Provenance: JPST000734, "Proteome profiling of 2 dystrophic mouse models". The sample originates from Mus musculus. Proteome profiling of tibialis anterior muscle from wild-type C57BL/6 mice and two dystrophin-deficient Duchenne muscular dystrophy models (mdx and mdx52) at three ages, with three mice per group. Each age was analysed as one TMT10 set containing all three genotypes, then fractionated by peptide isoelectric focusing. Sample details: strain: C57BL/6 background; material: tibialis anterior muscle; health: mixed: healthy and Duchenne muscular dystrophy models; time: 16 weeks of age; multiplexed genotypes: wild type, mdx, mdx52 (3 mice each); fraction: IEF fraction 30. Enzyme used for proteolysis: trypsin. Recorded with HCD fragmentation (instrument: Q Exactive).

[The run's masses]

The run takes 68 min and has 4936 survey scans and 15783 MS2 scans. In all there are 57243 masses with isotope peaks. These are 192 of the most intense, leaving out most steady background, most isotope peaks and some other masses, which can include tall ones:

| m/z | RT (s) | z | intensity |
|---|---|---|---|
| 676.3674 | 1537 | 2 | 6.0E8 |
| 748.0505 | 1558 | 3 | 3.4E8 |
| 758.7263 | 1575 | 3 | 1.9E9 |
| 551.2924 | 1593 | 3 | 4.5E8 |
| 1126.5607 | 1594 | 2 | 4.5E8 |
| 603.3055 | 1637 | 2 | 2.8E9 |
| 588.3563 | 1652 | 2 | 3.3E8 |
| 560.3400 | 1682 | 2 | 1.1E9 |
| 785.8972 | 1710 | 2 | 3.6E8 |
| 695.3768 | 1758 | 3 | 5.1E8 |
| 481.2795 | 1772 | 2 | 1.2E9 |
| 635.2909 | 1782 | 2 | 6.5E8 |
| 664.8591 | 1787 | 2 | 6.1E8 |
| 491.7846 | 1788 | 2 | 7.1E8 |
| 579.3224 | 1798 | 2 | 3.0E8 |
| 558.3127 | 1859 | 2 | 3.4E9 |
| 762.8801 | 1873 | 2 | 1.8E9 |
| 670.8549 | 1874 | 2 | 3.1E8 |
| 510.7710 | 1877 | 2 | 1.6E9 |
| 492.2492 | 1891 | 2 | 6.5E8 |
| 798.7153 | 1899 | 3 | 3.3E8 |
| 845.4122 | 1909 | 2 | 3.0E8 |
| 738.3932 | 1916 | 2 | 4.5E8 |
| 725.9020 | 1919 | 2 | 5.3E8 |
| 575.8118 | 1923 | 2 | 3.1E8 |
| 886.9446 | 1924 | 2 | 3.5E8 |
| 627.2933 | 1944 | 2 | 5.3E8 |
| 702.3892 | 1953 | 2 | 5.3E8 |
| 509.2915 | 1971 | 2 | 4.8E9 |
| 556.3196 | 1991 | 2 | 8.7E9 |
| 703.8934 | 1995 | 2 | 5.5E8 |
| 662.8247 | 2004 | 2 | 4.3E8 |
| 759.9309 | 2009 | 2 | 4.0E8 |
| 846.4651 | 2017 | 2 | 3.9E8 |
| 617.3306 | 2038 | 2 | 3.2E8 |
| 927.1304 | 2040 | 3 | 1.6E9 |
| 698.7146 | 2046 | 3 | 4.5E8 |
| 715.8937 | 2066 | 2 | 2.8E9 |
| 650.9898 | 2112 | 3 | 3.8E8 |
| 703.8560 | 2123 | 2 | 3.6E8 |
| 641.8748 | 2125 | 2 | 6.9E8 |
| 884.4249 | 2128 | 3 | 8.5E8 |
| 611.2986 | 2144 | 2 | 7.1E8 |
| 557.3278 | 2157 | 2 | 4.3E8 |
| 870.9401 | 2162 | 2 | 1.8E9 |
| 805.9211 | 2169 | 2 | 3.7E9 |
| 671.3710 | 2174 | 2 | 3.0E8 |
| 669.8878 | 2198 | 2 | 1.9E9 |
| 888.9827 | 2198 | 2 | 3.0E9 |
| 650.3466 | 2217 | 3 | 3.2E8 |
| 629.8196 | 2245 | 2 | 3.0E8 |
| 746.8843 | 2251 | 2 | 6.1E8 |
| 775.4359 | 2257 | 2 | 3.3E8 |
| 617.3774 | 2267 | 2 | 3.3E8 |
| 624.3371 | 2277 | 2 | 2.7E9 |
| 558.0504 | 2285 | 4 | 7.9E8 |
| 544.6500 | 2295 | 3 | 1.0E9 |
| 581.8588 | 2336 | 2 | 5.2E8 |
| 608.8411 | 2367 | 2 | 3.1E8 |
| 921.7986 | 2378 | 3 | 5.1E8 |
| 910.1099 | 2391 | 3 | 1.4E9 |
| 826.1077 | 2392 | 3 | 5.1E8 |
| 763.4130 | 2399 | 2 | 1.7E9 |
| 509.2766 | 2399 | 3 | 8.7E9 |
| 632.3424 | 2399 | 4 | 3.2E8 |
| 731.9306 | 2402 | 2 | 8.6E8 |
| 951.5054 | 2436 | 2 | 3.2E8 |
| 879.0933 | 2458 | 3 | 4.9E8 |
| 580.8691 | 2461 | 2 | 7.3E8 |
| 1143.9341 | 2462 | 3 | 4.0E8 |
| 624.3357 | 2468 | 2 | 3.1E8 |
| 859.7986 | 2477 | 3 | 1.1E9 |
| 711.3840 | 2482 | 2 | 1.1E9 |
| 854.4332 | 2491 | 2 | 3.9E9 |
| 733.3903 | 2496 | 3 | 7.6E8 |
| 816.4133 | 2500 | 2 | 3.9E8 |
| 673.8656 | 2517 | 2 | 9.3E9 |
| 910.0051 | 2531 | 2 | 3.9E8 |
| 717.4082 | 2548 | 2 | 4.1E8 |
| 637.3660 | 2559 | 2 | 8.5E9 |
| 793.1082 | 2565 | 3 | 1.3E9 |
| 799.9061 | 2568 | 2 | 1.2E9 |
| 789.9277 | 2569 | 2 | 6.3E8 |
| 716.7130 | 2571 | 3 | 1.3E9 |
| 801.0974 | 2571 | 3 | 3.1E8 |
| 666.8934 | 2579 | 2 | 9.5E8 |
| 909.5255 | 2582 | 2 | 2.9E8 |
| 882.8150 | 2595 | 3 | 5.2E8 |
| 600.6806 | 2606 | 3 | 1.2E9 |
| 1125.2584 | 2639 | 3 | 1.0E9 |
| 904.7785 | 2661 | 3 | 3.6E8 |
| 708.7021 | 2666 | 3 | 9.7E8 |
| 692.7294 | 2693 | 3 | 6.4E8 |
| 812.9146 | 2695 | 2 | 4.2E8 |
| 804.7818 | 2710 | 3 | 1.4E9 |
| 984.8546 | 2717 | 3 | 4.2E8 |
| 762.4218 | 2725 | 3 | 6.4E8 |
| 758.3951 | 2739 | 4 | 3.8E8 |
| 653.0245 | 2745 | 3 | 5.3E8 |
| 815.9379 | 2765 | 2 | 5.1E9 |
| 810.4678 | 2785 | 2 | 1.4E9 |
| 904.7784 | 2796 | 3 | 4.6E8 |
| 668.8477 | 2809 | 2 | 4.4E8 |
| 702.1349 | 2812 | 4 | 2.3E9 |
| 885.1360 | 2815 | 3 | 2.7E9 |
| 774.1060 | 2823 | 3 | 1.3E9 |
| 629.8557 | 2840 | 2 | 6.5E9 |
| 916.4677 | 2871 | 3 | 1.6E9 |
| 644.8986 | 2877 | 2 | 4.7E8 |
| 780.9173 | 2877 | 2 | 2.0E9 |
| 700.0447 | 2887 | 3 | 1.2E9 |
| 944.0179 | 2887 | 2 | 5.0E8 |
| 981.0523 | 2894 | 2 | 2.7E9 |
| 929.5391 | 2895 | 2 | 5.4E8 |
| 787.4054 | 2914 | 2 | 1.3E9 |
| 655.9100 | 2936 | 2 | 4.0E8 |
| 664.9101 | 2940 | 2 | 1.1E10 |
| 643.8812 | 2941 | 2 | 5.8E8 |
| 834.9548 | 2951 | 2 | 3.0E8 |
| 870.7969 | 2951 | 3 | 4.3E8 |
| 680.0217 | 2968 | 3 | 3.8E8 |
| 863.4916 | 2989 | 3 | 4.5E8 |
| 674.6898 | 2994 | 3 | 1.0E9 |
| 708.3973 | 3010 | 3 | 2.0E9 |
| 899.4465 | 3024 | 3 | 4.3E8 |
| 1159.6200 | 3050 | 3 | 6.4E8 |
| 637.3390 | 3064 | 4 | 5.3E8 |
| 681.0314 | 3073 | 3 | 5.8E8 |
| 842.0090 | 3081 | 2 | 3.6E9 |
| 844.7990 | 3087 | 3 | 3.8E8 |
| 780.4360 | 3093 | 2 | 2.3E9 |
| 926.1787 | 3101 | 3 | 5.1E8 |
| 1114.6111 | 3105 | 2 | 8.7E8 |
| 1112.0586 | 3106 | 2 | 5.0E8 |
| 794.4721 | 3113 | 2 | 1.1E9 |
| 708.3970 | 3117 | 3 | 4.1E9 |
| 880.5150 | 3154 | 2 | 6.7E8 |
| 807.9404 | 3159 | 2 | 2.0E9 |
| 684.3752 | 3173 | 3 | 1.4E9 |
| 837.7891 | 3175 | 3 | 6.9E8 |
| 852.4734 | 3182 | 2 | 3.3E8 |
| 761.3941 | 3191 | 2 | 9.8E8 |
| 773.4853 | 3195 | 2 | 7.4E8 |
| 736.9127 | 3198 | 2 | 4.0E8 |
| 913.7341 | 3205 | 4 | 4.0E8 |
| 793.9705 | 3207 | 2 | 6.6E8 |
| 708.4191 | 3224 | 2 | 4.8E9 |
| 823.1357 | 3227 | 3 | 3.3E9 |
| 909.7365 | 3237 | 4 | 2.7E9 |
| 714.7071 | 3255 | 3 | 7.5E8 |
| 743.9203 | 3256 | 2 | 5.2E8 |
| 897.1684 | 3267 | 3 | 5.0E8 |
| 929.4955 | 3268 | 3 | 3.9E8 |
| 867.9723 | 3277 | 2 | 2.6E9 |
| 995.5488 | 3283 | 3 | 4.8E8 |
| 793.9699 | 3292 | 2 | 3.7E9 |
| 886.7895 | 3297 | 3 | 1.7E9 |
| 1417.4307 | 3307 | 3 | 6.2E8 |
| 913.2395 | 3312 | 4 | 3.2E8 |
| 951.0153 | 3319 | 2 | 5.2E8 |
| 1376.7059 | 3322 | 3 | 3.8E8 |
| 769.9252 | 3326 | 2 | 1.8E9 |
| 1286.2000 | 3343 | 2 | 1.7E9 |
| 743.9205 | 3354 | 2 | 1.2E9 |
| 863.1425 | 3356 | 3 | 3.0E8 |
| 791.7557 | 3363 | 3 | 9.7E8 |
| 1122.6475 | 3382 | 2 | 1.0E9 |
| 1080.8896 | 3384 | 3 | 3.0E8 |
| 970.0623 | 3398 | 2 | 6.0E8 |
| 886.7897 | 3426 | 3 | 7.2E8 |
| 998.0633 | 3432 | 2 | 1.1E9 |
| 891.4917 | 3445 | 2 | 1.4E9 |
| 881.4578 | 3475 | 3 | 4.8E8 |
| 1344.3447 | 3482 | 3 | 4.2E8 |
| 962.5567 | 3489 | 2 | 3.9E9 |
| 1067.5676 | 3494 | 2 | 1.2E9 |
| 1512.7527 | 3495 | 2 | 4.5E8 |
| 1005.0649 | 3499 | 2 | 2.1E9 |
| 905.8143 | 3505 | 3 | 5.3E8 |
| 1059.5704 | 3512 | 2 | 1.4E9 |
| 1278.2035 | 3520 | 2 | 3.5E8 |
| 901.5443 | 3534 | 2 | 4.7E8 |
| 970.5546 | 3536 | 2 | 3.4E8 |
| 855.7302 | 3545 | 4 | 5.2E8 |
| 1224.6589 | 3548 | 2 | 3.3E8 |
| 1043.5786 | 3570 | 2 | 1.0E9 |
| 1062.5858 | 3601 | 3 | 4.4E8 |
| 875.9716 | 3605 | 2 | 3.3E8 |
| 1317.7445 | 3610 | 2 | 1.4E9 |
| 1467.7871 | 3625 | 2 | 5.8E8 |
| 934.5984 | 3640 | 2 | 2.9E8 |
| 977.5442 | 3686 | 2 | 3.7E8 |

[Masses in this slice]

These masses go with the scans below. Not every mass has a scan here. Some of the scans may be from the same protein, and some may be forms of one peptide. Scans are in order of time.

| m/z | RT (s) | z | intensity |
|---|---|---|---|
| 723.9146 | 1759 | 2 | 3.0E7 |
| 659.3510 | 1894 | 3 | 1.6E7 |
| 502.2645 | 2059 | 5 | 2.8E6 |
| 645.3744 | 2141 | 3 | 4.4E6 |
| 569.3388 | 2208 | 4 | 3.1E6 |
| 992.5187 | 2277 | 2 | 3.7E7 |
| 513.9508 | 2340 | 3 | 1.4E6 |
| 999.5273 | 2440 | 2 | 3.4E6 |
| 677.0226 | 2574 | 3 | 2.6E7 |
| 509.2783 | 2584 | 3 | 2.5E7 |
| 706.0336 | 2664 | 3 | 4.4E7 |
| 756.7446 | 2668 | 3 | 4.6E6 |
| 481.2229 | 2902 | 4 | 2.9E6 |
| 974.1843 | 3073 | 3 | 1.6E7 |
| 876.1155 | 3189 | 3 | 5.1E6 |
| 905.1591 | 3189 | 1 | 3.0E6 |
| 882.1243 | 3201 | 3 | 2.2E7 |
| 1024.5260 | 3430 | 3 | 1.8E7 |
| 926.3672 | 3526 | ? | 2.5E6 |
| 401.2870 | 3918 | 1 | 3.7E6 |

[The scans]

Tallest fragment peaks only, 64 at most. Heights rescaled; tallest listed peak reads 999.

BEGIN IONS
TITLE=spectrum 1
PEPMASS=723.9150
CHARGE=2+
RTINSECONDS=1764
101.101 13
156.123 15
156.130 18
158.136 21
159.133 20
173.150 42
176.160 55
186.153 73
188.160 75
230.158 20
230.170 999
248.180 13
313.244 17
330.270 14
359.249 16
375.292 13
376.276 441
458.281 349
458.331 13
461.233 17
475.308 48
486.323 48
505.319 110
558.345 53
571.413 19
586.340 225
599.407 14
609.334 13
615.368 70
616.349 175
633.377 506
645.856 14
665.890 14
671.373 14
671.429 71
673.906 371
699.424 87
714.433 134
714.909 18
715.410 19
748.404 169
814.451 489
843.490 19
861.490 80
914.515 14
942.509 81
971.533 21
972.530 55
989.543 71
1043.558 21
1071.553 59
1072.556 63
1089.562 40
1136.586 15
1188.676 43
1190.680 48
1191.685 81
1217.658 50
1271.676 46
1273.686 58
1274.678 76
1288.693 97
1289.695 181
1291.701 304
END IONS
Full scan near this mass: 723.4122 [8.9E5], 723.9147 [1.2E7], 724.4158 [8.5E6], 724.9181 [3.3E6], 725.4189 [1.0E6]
Plausible peptides:
#1 (+229.16)-K(+100.02)QIDQEK(+229.16)	strong
Source protein: Myosin-4 (Myh4, Q5SX39)
Matched peaks: 230.170 [cleaved tag] | 633.377 [y3] | 814.451 [b4] | 376.276 [y1] | 458.281 [b1] | 586.340 [b2] | 616.349 [y3-NH3] | 748.404 [y4] | 505.319 [y2] | 699.424 [b3] | 942.509 [b5] | 861.490 [y5] | 671.429 [a3] | 989.543 [y6] | 615.368 [y3-H2O] | 1072.556 [b6 isotope] | 1071.553 [b6] | 558.345 [a2] | 1043.558 [a6] | 971.533 [y6-H2O] | 715.410 [precursor-H2O++ isotope] | 714.909 [precursor-H2O++] | 359.249 [y1-NH3] | 914.515 [a5]

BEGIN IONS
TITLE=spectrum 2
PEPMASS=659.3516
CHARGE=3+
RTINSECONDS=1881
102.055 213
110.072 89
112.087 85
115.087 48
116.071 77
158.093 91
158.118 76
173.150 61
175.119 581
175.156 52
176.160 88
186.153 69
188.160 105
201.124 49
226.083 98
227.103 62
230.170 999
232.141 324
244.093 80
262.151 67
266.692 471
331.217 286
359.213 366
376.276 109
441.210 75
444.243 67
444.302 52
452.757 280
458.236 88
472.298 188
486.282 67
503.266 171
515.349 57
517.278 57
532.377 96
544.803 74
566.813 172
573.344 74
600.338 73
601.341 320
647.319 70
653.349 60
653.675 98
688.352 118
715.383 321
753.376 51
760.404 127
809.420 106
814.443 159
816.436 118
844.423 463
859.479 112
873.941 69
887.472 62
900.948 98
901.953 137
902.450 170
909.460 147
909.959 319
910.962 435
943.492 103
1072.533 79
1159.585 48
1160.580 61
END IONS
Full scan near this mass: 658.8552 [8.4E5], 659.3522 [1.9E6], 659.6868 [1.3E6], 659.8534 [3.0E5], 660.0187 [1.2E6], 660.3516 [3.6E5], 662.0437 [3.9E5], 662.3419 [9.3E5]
Plausible peptides:
#1 (+229.16)-ELENEVENEQ(+0.98)K(+229.16)R	strong
#2 (+229.16)-ELENEVEN(+0.98)EQK(+229.16)R	very weak
The doubt is over which residue is modified.
Source protein: Myosin-4 (Myh4, Q5SX39)
Matched peaks under the best match: 230.170 [cleaved tag] | 175.119 [y1] | 266.692 [y2++] | 844.423 [b5] | 359.213 [b1] | 715.383 [b4] | 601.341 [b3] | 331.217 [y3++] | 452.757 [y5++] | 102.055 [imm E] | 472.298 [b2] | 566.813 [y7++] | 816.436 [a5] | 688.352 [y9++] | 809.420 [y11++] | 943.492 [b6] | 653.675 [precursor-NH3+++] | 226.083 [int. EN-H2O] | 532.377 [y2] | 158.093 [y1-NH3] | 112.087 [imm R-NH3] | 244.093 [int. EN] | 1072.533 [b7] | 573.344 [a3] | 444.243 [y5-NH3++] | 887.472 [y5-NH3] | 653.349 [precursor-H2O+++] | 515.349 [y2-NH3] | 517.278 [y6++] | 444.302 [a2]

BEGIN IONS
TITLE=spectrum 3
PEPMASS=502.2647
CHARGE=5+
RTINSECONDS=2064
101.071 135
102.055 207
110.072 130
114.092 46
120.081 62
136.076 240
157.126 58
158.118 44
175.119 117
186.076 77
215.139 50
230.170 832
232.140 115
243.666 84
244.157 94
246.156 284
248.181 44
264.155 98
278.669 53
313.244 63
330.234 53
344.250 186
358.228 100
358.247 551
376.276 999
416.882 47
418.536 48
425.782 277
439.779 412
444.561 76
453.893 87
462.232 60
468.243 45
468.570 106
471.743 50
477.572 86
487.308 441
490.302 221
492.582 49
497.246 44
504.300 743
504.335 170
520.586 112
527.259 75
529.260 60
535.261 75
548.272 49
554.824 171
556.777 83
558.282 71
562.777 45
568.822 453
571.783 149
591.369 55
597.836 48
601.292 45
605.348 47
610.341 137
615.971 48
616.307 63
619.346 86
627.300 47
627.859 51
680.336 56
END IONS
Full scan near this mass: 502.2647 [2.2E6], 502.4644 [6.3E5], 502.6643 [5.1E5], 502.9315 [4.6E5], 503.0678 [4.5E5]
Plausible peptides:
#1 (+229.16)-QK(+229.16)YEETQAELEASQK(+229.16) + a calcium ion in place of two protons (+37.947 Da) (site open)	strong
Source protein: Myosin-4 (Myh4, Q5SX39)
Matched peaks: 376.276 [y1] | 230.170 [cleaved tag] | 504.300 [b4++] | 358.247 [b2++] | 568.822 [b5++] | 487.308 [y2-NH3] | 439.779 [b3++] | 136.076 [imm Y] | 102.055 [imm E] | 504.335 [y2] | 571.783 [y8++] | 610.341 [b6-H2O++] | 101.071 [imm Q] | 358.228 [b1] | 244.157 [y2-NH3++] | 619.346 [b6++] | 527.259 [y7-H2O++] | 591.369 [y3] | 330.234 [a1] | 471.743 [y6++] | 627.300 [y9-NH3++] | 562.777 [y8-H2O++]

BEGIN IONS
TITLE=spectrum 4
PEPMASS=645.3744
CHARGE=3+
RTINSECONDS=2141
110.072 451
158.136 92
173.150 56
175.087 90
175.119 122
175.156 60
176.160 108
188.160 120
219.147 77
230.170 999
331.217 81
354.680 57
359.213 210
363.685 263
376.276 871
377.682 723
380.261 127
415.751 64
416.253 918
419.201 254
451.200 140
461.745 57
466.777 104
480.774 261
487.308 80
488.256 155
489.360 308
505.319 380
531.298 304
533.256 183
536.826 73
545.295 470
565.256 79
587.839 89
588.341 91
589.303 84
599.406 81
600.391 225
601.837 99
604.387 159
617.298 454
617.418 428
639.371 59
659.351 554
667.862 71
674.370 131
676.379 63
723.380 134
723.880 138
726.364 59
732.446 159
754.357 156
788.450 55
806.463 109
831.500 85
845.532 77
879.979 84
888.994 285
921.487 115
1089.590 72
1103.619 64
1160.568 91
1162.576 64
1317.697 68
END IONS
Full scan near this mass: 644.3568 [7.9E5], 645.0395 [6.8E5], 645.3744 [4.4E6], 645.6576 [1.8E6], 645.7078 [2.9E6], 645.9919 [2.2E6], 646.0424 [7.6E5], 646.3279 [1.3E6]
Plausible peptides:
#1 (+229.16)-EK(+229.16)DEEIDQLK(+229.16)	very strong
Source protein: Myosin-4 (Myh4, Q5SX39) (or a close relative)
Matched peaks: 230.170 [cleaved tag] | 416.253 [b3++] | 376.276 [y1] | 659.351 [b7++] | 545.295 [b5++] | 617.418 [y3] | 489.360 [y2] | 480.774 [b4++] | 600.391 [y3-NH3] | 359.213 [b1] | 732.446 [y4] | 723.880 [b8++ isotope] | 723.380 [b8++] | 601.837 [b6++] | 831.500 [b3] | 331.217 [a1] | 599.406 [y3-H2O] | 845.532 [y5] | 1089.590 [b5] | 1317.697 [b7] | 1103.619 [y7] | 639.371 [precursor-H2O+++] | 788.450 [y9++]

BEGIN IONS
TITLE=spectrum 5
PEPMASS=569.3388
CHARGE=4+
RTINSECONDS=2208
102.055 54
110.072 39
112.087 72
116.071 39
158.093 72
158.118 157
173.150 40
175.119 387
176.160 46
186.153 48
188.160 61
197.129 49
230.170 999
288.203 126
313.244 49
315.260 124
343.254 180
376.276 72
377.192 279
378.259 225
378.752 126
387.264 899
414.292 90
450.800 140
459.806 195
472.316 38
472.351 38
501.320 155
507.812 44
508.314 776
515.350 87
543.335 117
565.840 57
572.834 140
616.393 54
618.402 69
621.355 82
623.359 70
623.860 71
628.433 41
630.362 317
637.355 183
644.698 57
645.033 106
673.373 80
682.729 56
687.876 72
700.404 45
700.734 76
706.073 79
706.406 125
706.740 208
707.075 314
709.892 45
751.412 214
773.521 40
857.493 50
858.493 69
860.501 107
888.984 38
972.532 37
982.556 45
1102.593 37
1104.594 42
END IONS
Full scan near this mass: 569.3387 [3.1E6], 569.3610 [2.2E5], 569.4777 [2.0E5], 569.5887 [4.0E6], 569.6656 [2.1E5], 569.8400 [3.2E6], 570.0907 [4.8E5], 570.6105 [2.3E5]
Plausible peptides:
#1 (+229.16)-IAEK(+229.16)DEEIDQLK(+229.16)R	very strong
Source protein: Myosin-4 (Myh4, Q5SX39) (or a close relative)
Matched peaks: 230.170 [cleaved tag] | 387.264 [y4++] | 508.314 [b5++] | 175.119 [y1] | 630.362 [y8++] | 751.412 [b9++] | 637.355 [b7++] | 343.254 [b1] | 501.320 [y6++] | 572.834 [b6++] | 450.800 [b4++] | 378.752 [y4-NH3++] | 315.260 [a1] | 543.335 [b3] | 645.033 [y12+++ isotope] | 414.292 [b2] | 515.350 [y2-NH3] | 621.355 [y8-H2O++] | 673.373 [int. AEK(+229.16)D] | 158.093 [y1-NH3] | 112.087 [imm R-NH3] | 687.876 [y9++] | 644.698 [y12+++] | 565.840 [y7++] | 102.055 [imm E] | 857.493 [y10-H2O++] | 628.433 [y3-NH3] | 773.521 [y4]

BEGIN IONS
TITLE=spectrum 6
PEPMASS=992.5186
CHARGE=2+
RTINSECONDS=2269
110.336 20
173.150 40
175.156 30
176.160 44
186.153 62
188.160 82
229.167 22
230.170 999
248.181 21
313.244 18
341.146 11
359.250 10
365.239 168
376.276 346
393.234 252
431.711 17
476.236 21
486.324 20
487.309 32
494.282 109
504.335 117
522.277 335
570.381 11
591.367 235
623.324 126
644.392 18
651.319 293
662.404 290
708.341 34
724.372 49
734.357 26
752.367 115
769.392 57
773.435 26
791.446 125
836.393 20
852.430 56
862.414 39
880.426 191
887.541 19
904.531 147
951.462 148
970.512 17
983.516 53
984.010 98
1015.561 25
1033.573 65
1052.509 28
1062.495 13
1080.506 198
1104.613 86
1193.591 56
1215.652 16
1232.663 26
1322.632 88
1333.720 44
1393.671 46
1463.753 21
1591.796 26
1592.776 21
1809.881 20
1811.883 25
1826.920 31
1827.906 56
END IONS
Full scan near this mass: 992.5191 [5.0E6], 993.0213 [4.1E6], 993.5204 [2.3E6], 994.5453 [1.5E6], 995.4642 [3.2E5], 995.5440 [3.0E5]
Relative to scan 3, this peptide measures about 523.26 Da lighter. Recurring here: scan 3's y1, y2 and y3.
Plausible peptides:
#1 (+229.16)-YEETQAELEASQK(+229.16)	very strong
Source protein: Myosin-4 (Myh4, Q5SX39)
Matched peaks: 230.170 [cleaved tag] | 376.276 [y1] | 522.277 [b2] | 651.319 [b3] | 662.404 [y4] | 393.234 [b1] | 591.367 [y3] | 1080.506 [b7] | 880.426 [b5] | 365.239 [a1] | 951.462 [b6] | 904.531 [y6] | 623.324 [a3] | 791.446 [y5] | 504.335 [y2] | 752.367 [b4] | 494.282 [a2] | 984.010 [precursor-NH3++] | 1322.632 [b9] | 1104.613 [y8] | 1033.573 [y7] | 852.430 [a5] | 1193.591 [b8] | 983.516 [precursor-H2O++] | 724.372 [a4] | 1393.671 [b10] | 1333.720 [y10] | 862.414 [b5-H2O] | 487.309 [y2-NH3] | 1052.509 [a7] | 773.435 [y5-H2O] | 1232.663 [y9] | 734.357 [b4-H2O] | 1591.796 [y12] | 1015.561 [y7-H2O] | 486.324 [y2-H2O] | 644.392 [y4-H2O] | 1215.652 [y9-NH3] | 1062.495 [b7-H2O] | 359.250 [y1-NH3]

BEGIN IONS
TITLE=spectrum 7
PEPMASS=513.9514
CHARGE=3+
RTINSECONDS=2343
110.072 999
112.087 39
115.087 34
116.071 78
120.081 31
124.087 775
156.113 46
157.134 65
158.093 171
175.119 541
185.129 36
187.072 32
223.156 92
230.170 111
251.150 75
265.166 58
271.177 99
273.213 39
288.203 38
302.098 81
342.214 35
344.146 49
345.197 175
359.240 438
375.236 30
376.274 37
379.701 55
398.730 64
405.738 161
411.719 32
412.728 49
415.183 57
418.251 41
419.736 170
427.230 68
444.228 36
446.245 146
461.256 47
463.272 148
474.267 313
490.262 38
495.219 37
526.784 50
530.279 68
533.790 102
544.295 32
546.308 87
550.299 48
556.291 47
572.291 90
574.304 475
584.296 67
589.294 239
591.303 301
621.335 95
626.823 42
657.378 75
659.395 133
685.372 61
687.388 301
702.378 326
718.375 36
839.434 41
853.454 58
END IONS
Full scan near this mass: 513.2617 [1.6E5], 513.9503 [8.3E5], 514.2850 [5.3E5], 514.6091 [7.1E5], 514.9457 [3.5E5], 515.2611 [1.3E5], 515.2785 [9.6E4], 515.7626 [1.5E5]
Plausible peptides: unassigned

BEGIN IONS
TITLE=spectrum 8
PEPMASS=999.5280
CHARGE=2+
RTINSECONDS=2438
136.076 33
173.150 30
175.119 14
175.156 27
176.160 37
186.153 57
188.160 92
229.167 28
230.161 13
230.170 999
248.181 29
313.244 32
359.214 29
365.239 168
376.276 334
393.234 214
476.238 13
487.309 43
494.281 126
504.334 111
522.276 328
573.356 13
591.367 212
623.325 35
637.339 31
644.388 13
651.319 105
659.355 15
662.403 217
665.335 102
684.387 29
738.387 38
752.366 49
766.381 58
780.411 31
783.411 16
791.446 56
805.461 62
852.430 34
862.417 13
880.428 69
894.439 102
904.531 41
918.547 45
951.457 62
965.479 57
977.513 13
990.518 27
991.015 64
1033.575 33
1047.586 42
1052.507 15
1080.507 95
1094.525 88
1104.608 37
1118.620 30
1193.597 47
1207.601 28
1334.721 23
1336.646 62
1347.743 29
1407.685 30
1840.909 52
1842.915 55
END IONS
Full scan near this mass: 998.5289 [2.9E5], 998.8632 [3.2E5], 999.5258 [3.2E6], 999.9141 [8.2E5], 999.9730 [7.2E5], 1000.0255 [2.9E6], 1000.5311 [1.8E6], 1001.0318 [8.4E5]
Plausible peptides:
#1 (+229.16)-YEETQAELE(+14.02)ASQK(+229.16)	weak
#2 (+229.16)-YEETQAE(+14.02)LEASQK(+229.16)	weak
The doubt is over which residue is modified.
Source protein: Myosin-4 (Myh4, Q5SX39)
Matched peaks under the best match: 230.170 [cleaved tag] | 376.276 [y1] | 522.276 [b2] | 662.403 [y4] | 393.234 [b1] | 591.367 [y3] | 365.239 [a1] | 494.281 [a2] | 504.334 [y2] | 651.319 [b3] | 1080.507 [b7] | 880.428 [b5] | 991.015 [precursor-NH3++] | 805.461 [y5] | 1336.646 [b9] | 951.457 [b6] | 752.366 [b4] | 1193.597 [b8] | 918.547 [y6] | 487.309 [y2-NH3] | 1047.586 [y7] | 623.325 [a3] | 852.430 [a5] | 136.076 [imm Y] | 1118.620 [y8] | 1407.685 [b10] | 1347.743 [y10] | 990.518 [precursor-H2O++] | 1052.507 [a7] | 644.388 [y4-H2O] | 573.356 [y3-H2O] | 862.417 [b5-H2O]

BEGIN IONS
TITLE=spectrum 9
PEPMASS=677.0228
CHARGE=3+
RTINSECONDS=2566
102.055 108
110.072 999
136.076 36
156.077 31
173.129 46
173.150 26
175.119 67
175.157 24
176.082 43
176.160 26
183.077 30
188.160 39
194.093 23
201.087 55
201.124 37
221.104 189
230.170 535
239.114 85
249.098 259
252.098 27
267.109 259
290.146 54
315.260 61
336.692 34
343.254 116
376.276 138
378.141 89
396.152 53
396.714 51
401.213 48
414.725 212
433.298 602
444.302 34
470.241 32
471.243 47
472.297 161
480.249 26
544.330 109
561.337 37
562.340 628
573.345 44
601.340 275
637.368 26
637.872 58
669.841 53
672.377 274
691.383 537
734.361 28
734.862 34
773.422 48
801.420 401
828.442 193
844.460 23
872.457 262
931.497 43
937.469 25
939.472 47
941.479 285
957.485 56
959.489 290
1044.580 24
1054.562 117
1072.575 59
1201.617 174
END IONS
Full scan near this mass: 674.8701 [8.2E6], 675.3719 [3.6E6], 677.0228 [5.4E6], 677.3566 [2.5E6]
Plausible peptides:
#1 (+229.16)-LEEAEASLEHEEGK(+229.16)	very strong
Source protein: Myosin-4 (Myh4, Q5SX39) (or a close relative)
Matched peaks: 110.072 [imm H] | 562.340 [y3] | 433.298 [y2] | 691.383 [y4] | 230.170 [cleaved tag] | 801.420 [b5] | 959.489 [b7] | 941.479 [b7-H2O] | 601.340 [b3] | 672.377 [b4] | 872.457 [b6] | 249.098 [int. EH-H2O] | 267.109 [int. EH] | 414.725 [y5++] | 828.442 [y5] | 1201.617 [b9] | 472.297 [b2] | 376.276 [y1] | 1054.562 [b8-H2O] | 343.254 [b1] | 544.330 [y3-H2O] | 102.055 [imm E] | 378.141 [int. EHE-H2O] | 239.114 [int. EH-CO] | 315.260 [a1] | 1072.575 [b8] | 957.485 [y6] | 201.087 [int. EA] | 669.841 [b10++] | 396.152 [int. EHE] | 773.422 [a5] | 939.472 [y6-H2O] | 173.129 [int. SL-CO] | 573.345 [a3] | 931.497 [a7] | 201.124 [int. SL] | 444.302 [a2] | 734.862 [b11++ isotope] | 470.241 [y6-H2O++] | 183.077 [int. EA-H2O] | 734.361 [b11++] | 1044.580 [a8] | 844.460 [a6]

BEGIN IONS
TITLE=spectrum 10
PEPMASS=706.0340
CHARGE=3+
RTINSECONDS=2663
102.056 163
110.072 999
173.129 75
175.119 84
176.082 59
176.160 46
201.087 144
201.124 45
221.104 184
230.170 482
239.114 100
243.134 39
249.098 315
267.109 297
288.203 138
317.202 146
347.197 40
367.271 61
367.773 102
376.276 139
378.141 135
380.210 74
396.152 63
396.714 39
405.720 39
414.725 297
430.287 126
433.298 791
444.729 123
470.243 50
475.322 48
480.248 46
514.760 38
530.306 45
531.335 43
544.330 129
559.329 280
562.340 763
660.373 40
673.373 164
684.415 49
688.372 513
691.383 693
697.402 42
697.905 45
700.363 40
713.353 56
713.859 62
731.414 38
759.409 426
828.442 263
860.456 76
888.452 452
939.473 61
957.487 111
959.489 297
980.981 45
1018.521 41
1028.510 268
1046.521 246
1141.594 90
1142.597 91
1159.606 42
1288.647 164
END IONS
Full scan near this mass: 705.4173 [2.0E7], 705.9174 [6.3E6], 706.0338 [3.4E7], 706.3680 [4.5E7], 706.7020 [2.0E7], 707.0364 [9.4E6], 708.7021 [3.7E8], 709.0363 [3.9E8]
Relative to scan 9, this peptide measures about 87.03 Da heavier. The peaks in common include scan 9's y1, y2, y3, y4, y5, y5++ and y6. Shifted by that mass: scan 9's b1 to 430.287 (b2 here), b2 to 559.329 (b3 here), b3 to 688.372 (b4 here), b4 to 759.409 (b5 here), b5 to 888.452 (b6 here).
Plausible peptides:
#1 (+229.16)-SLEEAEASLEHEEGK(+229.16)	very strong
Source protein: Myosin-4 (Myh4, Q5SX39)
Matched peaks: 110.072 [imm H] | 433.298 [y2] | 562.340 [y3] | 691.383 [y4] | 688.372 [b4] | 230.170 [cleaved tag] | 888.452 [b6] | 759.409 [b5] | 249.098 [int. EH-H2O] | 959.489 [b7] | 414.725 [y5++] | 267.109 [int. EH] | 559.329 [b3] | 1028.510 [b8-H2O] | 828.442 [y5] | 1046.521 [b8] | 1288.647 [b10] | 673.373 [y4-H2O] | 102.056 [imm E] | 317.202 [b1] | 201.087 [int. EA] | 376.276 [y1] | 378.141 [int. EHE-H2O] | 544.330 [y3-H2O] | 430.287 [b2] | 957.487 [y6] | 239.114 [int. EH-CO] | 1142.597 [b9-H2O isotope] | 1141.594 [b9-H2O] | 860.456 [a6] | 173.129 [int. SL-CO] | 396.152 [int. EHE] | 713.859 [b11++ isotope] | 939.473 [y6-H2O] | 713.353 [b11++] | 470.243 [y6-H2O++] | 201.124 [int. SL] | 531.335 [a3] | 1159.606 [b9] | 1018.521 [a8] | 660.373 [a4] | 700.363 [precursor-NH3+++] | 243.134 [int. LE] | 405.720 [y5-H2O++] | 731.414 [a5]

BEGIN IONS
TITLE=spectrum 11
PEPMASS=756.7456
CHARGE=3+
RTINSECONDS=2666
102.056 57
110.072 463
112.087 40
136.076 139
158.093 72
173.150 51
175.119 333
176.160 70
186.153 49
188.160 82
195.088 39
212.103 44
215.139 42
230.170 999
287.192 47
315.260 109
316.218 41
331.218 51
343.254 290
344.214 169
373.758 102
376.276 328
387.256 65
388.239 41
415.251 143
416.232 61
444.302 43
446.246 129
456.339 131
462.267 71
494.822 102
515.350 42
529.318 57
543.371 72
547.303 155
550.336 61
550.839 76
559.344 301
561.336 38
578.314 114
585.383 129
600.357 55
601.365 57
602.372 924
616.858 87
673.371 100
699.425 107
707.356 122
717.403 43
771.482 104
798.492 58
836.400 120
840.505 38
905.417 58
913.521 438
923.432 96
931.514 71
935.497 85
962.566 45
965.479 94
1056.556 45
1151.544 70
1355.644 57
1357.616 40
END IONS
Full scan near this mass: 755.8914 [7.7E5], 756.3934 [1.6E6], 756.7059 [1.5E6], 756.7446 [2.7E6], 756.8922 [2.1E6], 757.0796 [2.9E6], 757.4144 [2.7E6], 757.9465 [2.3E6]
Plausible peptides:
#1 (+229.16)-NAYEESLDQ(+0.98)LETLK(+229.16)R	strong
Source protein: Myosin-4 (Myh4, Q5SX39) (or a close relative)
Matched peaks: 230.170 [cleaved tag] | 175.119 [y1] | 559.344 [y7++] | 344.214 [b1] | 415.251 [b2] | 136.076 [imm Y] | 707.356 [b4] | 836.400 [b5] | 578.314 [b3] | 373.758 [y4++] | 494.822 [y6++] | 923.432 [b6] | 616.858 [y8++] | 550.839 [y7-H2O++ isotope] | 158.093 [y1-NH3] | 1151.544 [b8] | 387.256 [a2] | 550.336 [y7-H2O++] | 905.417 [b6-H2O] | 102.056 [imm E] | 515.350 [y2-NH3] | 316.218 [a1] | 112.087 [imm R-NH3]

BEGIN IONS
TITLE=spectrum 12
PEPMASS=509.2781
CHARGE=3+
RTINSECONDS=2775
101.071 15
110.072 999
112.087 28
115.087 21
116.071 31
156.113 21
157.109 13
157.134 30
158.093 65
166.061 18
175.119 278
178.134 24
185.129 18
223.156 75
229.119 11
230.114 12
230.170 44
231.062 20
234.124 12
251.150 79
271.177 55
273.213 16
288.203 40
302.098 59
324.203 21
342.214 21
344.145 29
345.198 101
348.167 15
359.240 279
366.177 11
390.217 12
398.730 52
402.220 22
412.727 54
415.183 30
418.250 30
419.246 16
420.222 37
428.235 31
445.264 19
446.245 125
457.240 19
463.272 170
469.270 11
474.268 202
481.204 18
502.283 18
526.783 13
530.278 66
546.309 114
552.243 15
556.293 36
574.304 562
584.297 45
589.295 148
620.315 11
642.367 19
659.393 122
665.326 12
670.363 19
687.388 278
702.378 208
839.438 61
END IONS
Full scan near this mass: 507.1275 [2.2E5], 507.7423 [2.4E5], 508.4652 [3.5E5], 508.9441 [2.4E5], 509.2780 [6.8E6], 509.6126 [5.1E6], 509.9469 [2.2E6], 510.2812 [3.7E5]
Plausible peptides:
#1 (+229.16)-DTQLHLDDALR	very strong
Source protein: Myosin-4 (Myh4, Q5SX39) (or a close relative)
Matched peaks: 110.072 [imm H] | 574.304 [b3] | 359.240 [y3] | 687.388 [b4] | 175.119 [y1] | 702.378 [y6] | 474.268 [y4] | 589.295 [y5] | 446.245 [b2] | 659.393 [a4] | 546.309 [a3] | 345.198 [b1] | 251.150 [int. LH] | 223.156 [int. LH-CO] | 158.093 [y1-NH3] | 839.438 [y7] | 302.098 [int. DDA] | 271.177 [y2-NH3] | 412.727 [b5++] | 584.297 [b8++] | 230.170 [cleaved tag] | 288.203 [y2] | 420.222 [y7++] | 556.293 [b3-H2O] | 428.235 [b2-H2O] | 418.250 [a2] | 157.134 [int. AL-CO] | 415.183 [int. LDDA] | 344.145 [int. LDD] | 112.087 [imm R-NH3] | 342.214 [y3-NH3] | 231.062 [int. DD] | 670.363 [b4-NH3] | 457.240 [y4-NH3] | 481.204 [int. HLDD] | 185.129 [int. AL] | 101.071 [imm Q] | 157.109 [y1-H2O] | 526.783 [b7++] | 230.114 [int. TQ] | 366.177 [int. HLD] | 229.119 [int. LD] | 469.270 [b6++]

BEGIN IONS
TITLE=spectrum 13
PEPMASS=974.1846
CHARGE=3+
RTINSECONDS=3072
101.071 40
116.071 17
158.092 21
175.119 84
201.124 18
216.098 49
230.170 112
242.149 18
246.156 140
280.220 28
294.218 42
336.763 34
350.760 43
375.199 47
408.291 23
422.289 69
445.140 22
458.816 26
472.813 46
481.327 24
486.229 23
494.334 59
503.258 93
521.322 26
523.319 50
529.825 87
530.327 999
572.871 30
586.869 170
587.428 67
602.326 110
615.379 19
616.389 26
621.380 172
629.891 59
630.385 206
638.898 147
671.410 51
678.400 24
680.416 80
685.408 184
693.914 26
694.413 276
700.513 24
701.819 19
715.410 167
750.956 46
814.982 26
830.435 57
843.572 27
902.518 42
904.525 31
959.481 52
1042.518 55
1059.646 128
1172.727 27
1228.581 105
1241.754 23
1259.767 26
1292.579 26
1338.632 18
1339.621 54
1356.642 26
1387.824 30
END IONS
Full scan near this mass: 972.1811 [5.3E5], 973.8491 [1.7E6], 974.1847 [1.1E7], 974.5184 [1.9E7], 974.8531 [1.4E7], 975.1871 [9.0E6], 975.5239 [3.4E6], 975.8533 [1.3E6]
Plausible peptides:
#1 (+229.16)-K(+229.16)LE(+14.02)TDISQIQGEM(+15.99)EDIVQEAR	strong
Source protein: Myosin-4 (Myh4, Q5SX39) (or a close relative)
Matched peaks: 530.327 [b5++] | 694.413 [b8++] | 630.385 [b7++] | 685.408 [b8-H2O++] | 621.380 [b7-H2O++] | 586.869 [b6++] | 715.410 [y6] | 246.156 [y2] | 1059.646 [b5] | 230.170 [cleaved tag] | 602.326 [y5] | 1228.581 [y11-CH4SO] | 503.258 [y4] | 175.119 [y1] | 422.289 [b3++] | 587.428 [b1] | 830.435 [y7] | 1042.518 [y9-CH4SO] | 959.481 [y8] | 216.098 [int. SQ] | 375.199 [y3] | 472.813 [b4++] | 750.956 [b9++] | 350.760 [b2++] | 294.218 [b1++] | 101.071 [imm Q] | 1387.824 [b8] | 843.572 [b3] | 1172.727 [b6] | 1356.642 [y12-CH4SO] | 1259.767 [b7] | 1292.579 [y11] | 521.322 [b5-H2O++] | 814.982 [b10++] | 700.513 [b2] | 486.229 [y4-NH3] | 1241.754 [b7-H2O] | 158.092 [y1-NH3] | 701.819 [y12-H2O++] | 242.149 [int. QI] | 201.124 [int. IS]

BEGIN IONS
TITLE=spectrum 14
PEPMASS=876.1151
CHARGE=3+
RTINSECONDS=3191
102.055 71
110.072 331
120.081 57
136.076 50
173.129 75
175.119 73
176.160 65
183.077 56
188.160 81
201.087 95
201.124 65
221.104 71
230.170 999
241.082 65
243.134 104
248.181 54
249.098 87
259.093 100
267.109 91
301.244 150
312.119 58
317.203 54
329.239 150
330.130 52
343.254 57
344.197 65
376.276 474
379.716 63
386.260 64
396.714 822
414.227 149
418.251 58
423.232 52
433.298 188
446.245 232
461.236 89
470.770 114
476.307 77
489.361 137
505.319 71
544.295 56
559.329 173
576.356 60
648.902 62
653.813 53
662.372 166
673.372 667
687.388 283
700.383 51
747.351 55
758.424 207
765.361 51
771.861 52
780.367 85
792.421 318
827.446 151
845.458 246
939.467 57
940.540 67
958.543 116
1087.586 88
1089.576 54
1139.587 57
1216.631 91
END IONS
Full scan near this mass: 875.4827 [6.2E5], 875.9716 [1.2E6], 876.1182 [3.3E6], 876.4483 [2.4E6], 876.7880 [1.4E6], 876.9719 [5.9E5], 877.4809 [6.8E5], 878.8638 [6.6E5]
Plausible peptides:
#1 (+229.16)-SELQASLEEAEASLEHE(-18.01)EGK(+229.16)	weak
#2 (+229.16)-SELQASLEEAEASLEHEE(-18.01)GK(+229.16)	weak
The doubt is over which residue is modified.
Source protein: Myosin-4 (Myh4, Q5SX39)
Matched peaks under the best match: 230.170 [cleaved tag] | 396.714 [y5-H2O++] | 673.372 [y4] | 376.276 [y1] | 110.072 [imm H] | 792.421 [y5-H2O] | 687.388 [b4] | 845.458 [b6] | 446.245 [b2] | 758.424 [b5] | 433.298 [y2] | 559.329 [b3] | 827.446 [b6-H2O] | 958.543 [b7] | 243.134 [int. EL] | 259.093 [int. EE] | 201.087 [int. EA] | 267.109 [int. EH] | 1216.631 [b9] | 461.236 [y6-H2O++] | 1087.586 [b8] | 249.098 [int. HE(-18.01)] | 173.129 [int. SL-CO] | 102.055 [imm E] | 221.104 [int. HE(-18.01)-CO] | 940.540 [b7-H2O] | 201.124 [int. SL] | 241.082 [int. E(-18.01)E] | 418.251 [a2] | 312.119 [int. EEA-H2O] | 939.467 [y6] | 1139.587 [y8] | 183.077 [int. EA-H2O] | 317.203 [b1] | 330.130 [int. EEA]

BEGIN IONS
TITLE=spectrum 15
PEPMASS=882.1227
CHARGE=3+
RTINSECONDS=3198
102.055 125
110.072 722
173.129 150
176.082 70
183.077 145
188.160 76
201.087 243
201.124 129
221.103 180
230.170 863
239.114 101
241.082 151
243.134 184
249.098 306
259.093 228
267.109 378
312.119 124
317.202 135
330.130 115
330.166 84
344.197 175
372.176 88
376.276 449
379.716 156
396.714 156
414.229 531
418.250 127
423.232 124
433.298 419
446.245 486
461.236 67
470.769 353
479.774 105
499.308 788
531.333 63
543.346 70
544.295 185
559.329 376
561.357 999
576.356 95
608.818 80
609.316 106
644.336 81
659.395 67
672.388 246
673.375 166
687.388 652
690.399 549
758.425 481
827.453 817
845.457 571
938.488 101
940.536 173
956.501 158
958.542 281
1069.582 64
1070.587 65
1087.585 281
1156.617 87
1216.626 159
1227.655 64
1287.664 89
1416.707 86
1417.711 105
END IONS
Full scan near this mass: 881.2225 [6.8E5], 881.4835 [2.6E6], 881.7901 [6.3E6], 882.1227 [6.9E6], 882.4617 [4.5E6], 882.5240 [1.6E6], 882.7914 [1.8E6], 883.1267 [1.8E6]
Compared with scan 10, this peptide measures about 528.27 Da heavier. Shared peaks include that scan's b1, y1 and y2. Moved by the same mass: scan 10's b2 to 958.542 (b7 here), b3 to 1087.585 (b8 here), b4 to 1216.626 (b9 here), b5 to 1287.664 (b10 here), b6 to 1416.707 (b11 here).
Plausible peptides:
#1 (+229.16)-SELQASLEEAEASLEHEEGK(+229.16)	strong
Source protein: Myosin-4 (Myh4, Q5SX39)
Matched peaks: 230.170 [cleaved tag] | 827.453 [b6-H2O] | 110.072 [imm H] | 687.388 [b4] | 845.457 [b6] | 446.245 [b2] | 758.425 [b5] | 376.276 [y1] | 433.298 [y2] | 267.109 [int. EH] | 559.329 [b3] | 249.098 [int. EH-H2O] | 958.542 [b7] | 1087.585 [b8] | 201.087 [int. EA] | 259.093 [int. EE] | 243.134 [int. EL] | 940.536 [b7-H2O] | 673.375 [y4-H2O] | 1216.626 [b9] | 241.082 [int. EE-H2O] | 173.129 [int. SL-CO] | 183.077 [int. EA-H2O] | 317.202 [b1] | 201.124 [int. SL] | 418.250 [a2] | 102.055 [imm E] | 312.119 [int. EEA-H2O] | 330.130 [int. EEA] | 1417.711 [b11 isotope] | 239.114 [int. EH-CO] | 1287.664 [b10] | 372.176 [int. LEE] | 1416.707 [b11] | 330.166 [int. SLE] | 659.395 [a4] | 1070.587 [b8-H2O isotope] | 1069.582 [b8-H2O] | 531.333 [a3]

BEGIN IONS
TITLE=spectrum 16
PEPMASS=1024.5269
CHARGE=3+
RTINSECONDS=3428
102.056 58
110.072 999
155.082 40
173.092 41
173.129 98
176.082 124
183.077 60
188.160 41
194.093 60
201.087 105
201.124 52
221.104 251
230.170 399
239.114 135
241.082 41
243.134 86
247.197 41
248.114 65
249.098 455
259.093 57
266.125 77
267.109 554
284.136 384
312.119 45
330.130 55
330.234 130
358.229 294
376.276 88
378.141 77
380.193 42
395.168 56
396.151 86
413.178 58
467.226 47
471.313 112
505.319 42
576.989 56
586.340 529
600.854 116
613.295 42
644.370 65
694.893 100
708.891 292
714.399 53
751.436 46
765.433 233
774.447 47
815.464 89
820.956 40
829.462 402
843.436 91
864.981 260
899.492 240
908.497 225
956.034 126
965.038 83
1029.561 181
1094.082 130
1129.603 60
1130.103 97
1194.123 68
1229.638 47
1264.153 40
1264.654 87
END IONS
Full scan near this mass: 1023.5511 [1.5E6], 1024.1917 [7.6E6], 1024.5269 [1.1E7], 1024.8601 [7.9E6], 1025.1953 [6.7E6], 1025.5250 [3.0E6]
Plausible peptides:
#1 (+229.16)-QIDQEK(+229.16)SELQASLEEAEASLEHE	strong
Source protein: Myosin-4 (Myh4, Q5SX39)
Matched peaks: 110.072 [imm H] | 267.109 [y2-H2O] | 586.340 [b3] | 829.462 [b10++] | 230.170 [cleaved tag] | 358.229 [b1] | 708.891 [b8++] | 864.981 [b11++] | 899.492 [b12-H2O++] | 765.433 [b9++] | 908.497 [b12++] | 1029.561 [b14++] | 1094.082 [b15++] | 330.234 [a1] | 956.034 [b13-H2O++] | 600.854 [b6++] | 471.313 [b2] | 201.087 [int. EA] | 173.129 [int. SL-CO] | 1130.103 [b16++ isotope] | 843.436 [b5] | 1264.654 [b19-NH3++] | 243.134 [int. EL] | 396.151 [y3-H2O] | 965.038 [b13++] | 1194.123 [b17++] | 644.370 [b7++] | 1129.603 [b16++] | 183.077 [int. EA-H2O] | 102.056 [imm E] | 259.093 [int. EE] | 330.130 [int. EEA] | 714.399 [b4] | 201.124 [int. SL] | 467.226 [int. SLEH] | 1229.638 [b18++] | 312.119 [int. EEA-H2O] | 380.193 [int. LEH] | 173.092 [int. EA-CO] | 241.082 [int. EE-H2O] | 820.956 [b10-NH3++] | 1264.153 [b19-H2O++]

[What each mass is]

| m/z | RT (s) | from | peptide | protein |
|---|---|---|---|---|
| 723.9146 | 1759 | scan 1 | (+229.16)-K(+100.02)QIDQEK(+229.16) | Myh4 |
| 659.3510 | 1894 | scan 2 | (+229.16)-ELENEVENEQ(+0.98)K(+229.16)R (site uncertain) | Myh4 |
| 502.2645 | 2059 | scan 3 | (+229.16)-QK(+229.16)YEETQAELEASQK(+229.16) with a calcium ion in place of two protons (+37.947 Da) (unlocalised) | Myh4 |
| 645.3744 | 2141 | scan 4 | (+229.16)-EK(+229.16)DEEIDQLK(+229.16) | Myh4 (or a close relative) |
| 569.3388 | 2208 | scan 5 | (+229.16)-IAEK(+229.16)DEEIDQLK(+229.16)R | Myh4 (or a close relative) |
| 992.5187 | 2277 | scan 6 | (+229.16)-YEETQAELEASQK(+229.16) | Myh4 |
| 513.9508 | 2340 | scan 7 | unassigned | - |
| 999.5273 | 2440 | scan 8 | (+229.16)-YEETQAELE(+14.02)ASQK(+229.16) (site uncertain) | Myh4 |
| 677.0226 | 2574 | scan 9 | (+229.16)-LEEAEASLEHEEGK(+229.16) | Myh4 (or a close relative) |
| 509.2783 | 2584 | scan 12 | (+229.16)-DTQLHLDDALR | Myh4 (or a close relative) |
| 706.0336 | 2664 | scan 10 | (+229.16)-SLEEAEASLEHEEGK(+229.16) | Myh4 |
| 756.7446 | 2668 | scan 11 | (+229.16)-NAYEESLDQ(+0.98)LETLK(+229.16)R | Myh4 (or a close relative) |
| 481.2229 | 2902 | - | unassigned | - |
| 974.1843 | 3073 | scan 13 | (+229.16)-K(+229.16)LE(+14.02)TDISQIQGEM(+15.99)EDIVQEAR | Myh4 (or a close relative) |
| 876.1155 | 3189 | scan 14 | (+229.16)-SELQASLEEAEASLEHE(-18.01)EGK(+229.16) (site uncertain) | Myh4 |
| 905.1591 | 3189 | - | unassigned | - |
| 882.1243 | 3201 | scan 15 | (+229.16)-SELQASLEEAEASLEHEEGK(+229.16) | Myh4 |
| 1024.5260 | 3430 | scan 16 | (+229.16)-QIDQEK(+229.16)SELQASLEEAEASLEHE | Myh4 |
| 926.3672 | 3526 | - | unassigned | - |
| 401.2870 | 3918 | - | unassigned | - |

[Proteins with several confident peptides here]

- Scans 1, 2, 3, 4, 5, 6, 8, 9, 10, 11, 12, 13, 14, 15 and 16: 13 peptides of Myosin-4 (Myh4, Q5SX39). These scans cover residues 1462-1476, 1490-1504, 1535-1561, 1580-1592, 1656-1666, 1733-1753 and 1825-1836 of its 1939 residues. 6 of the peptides could also come from a close relative.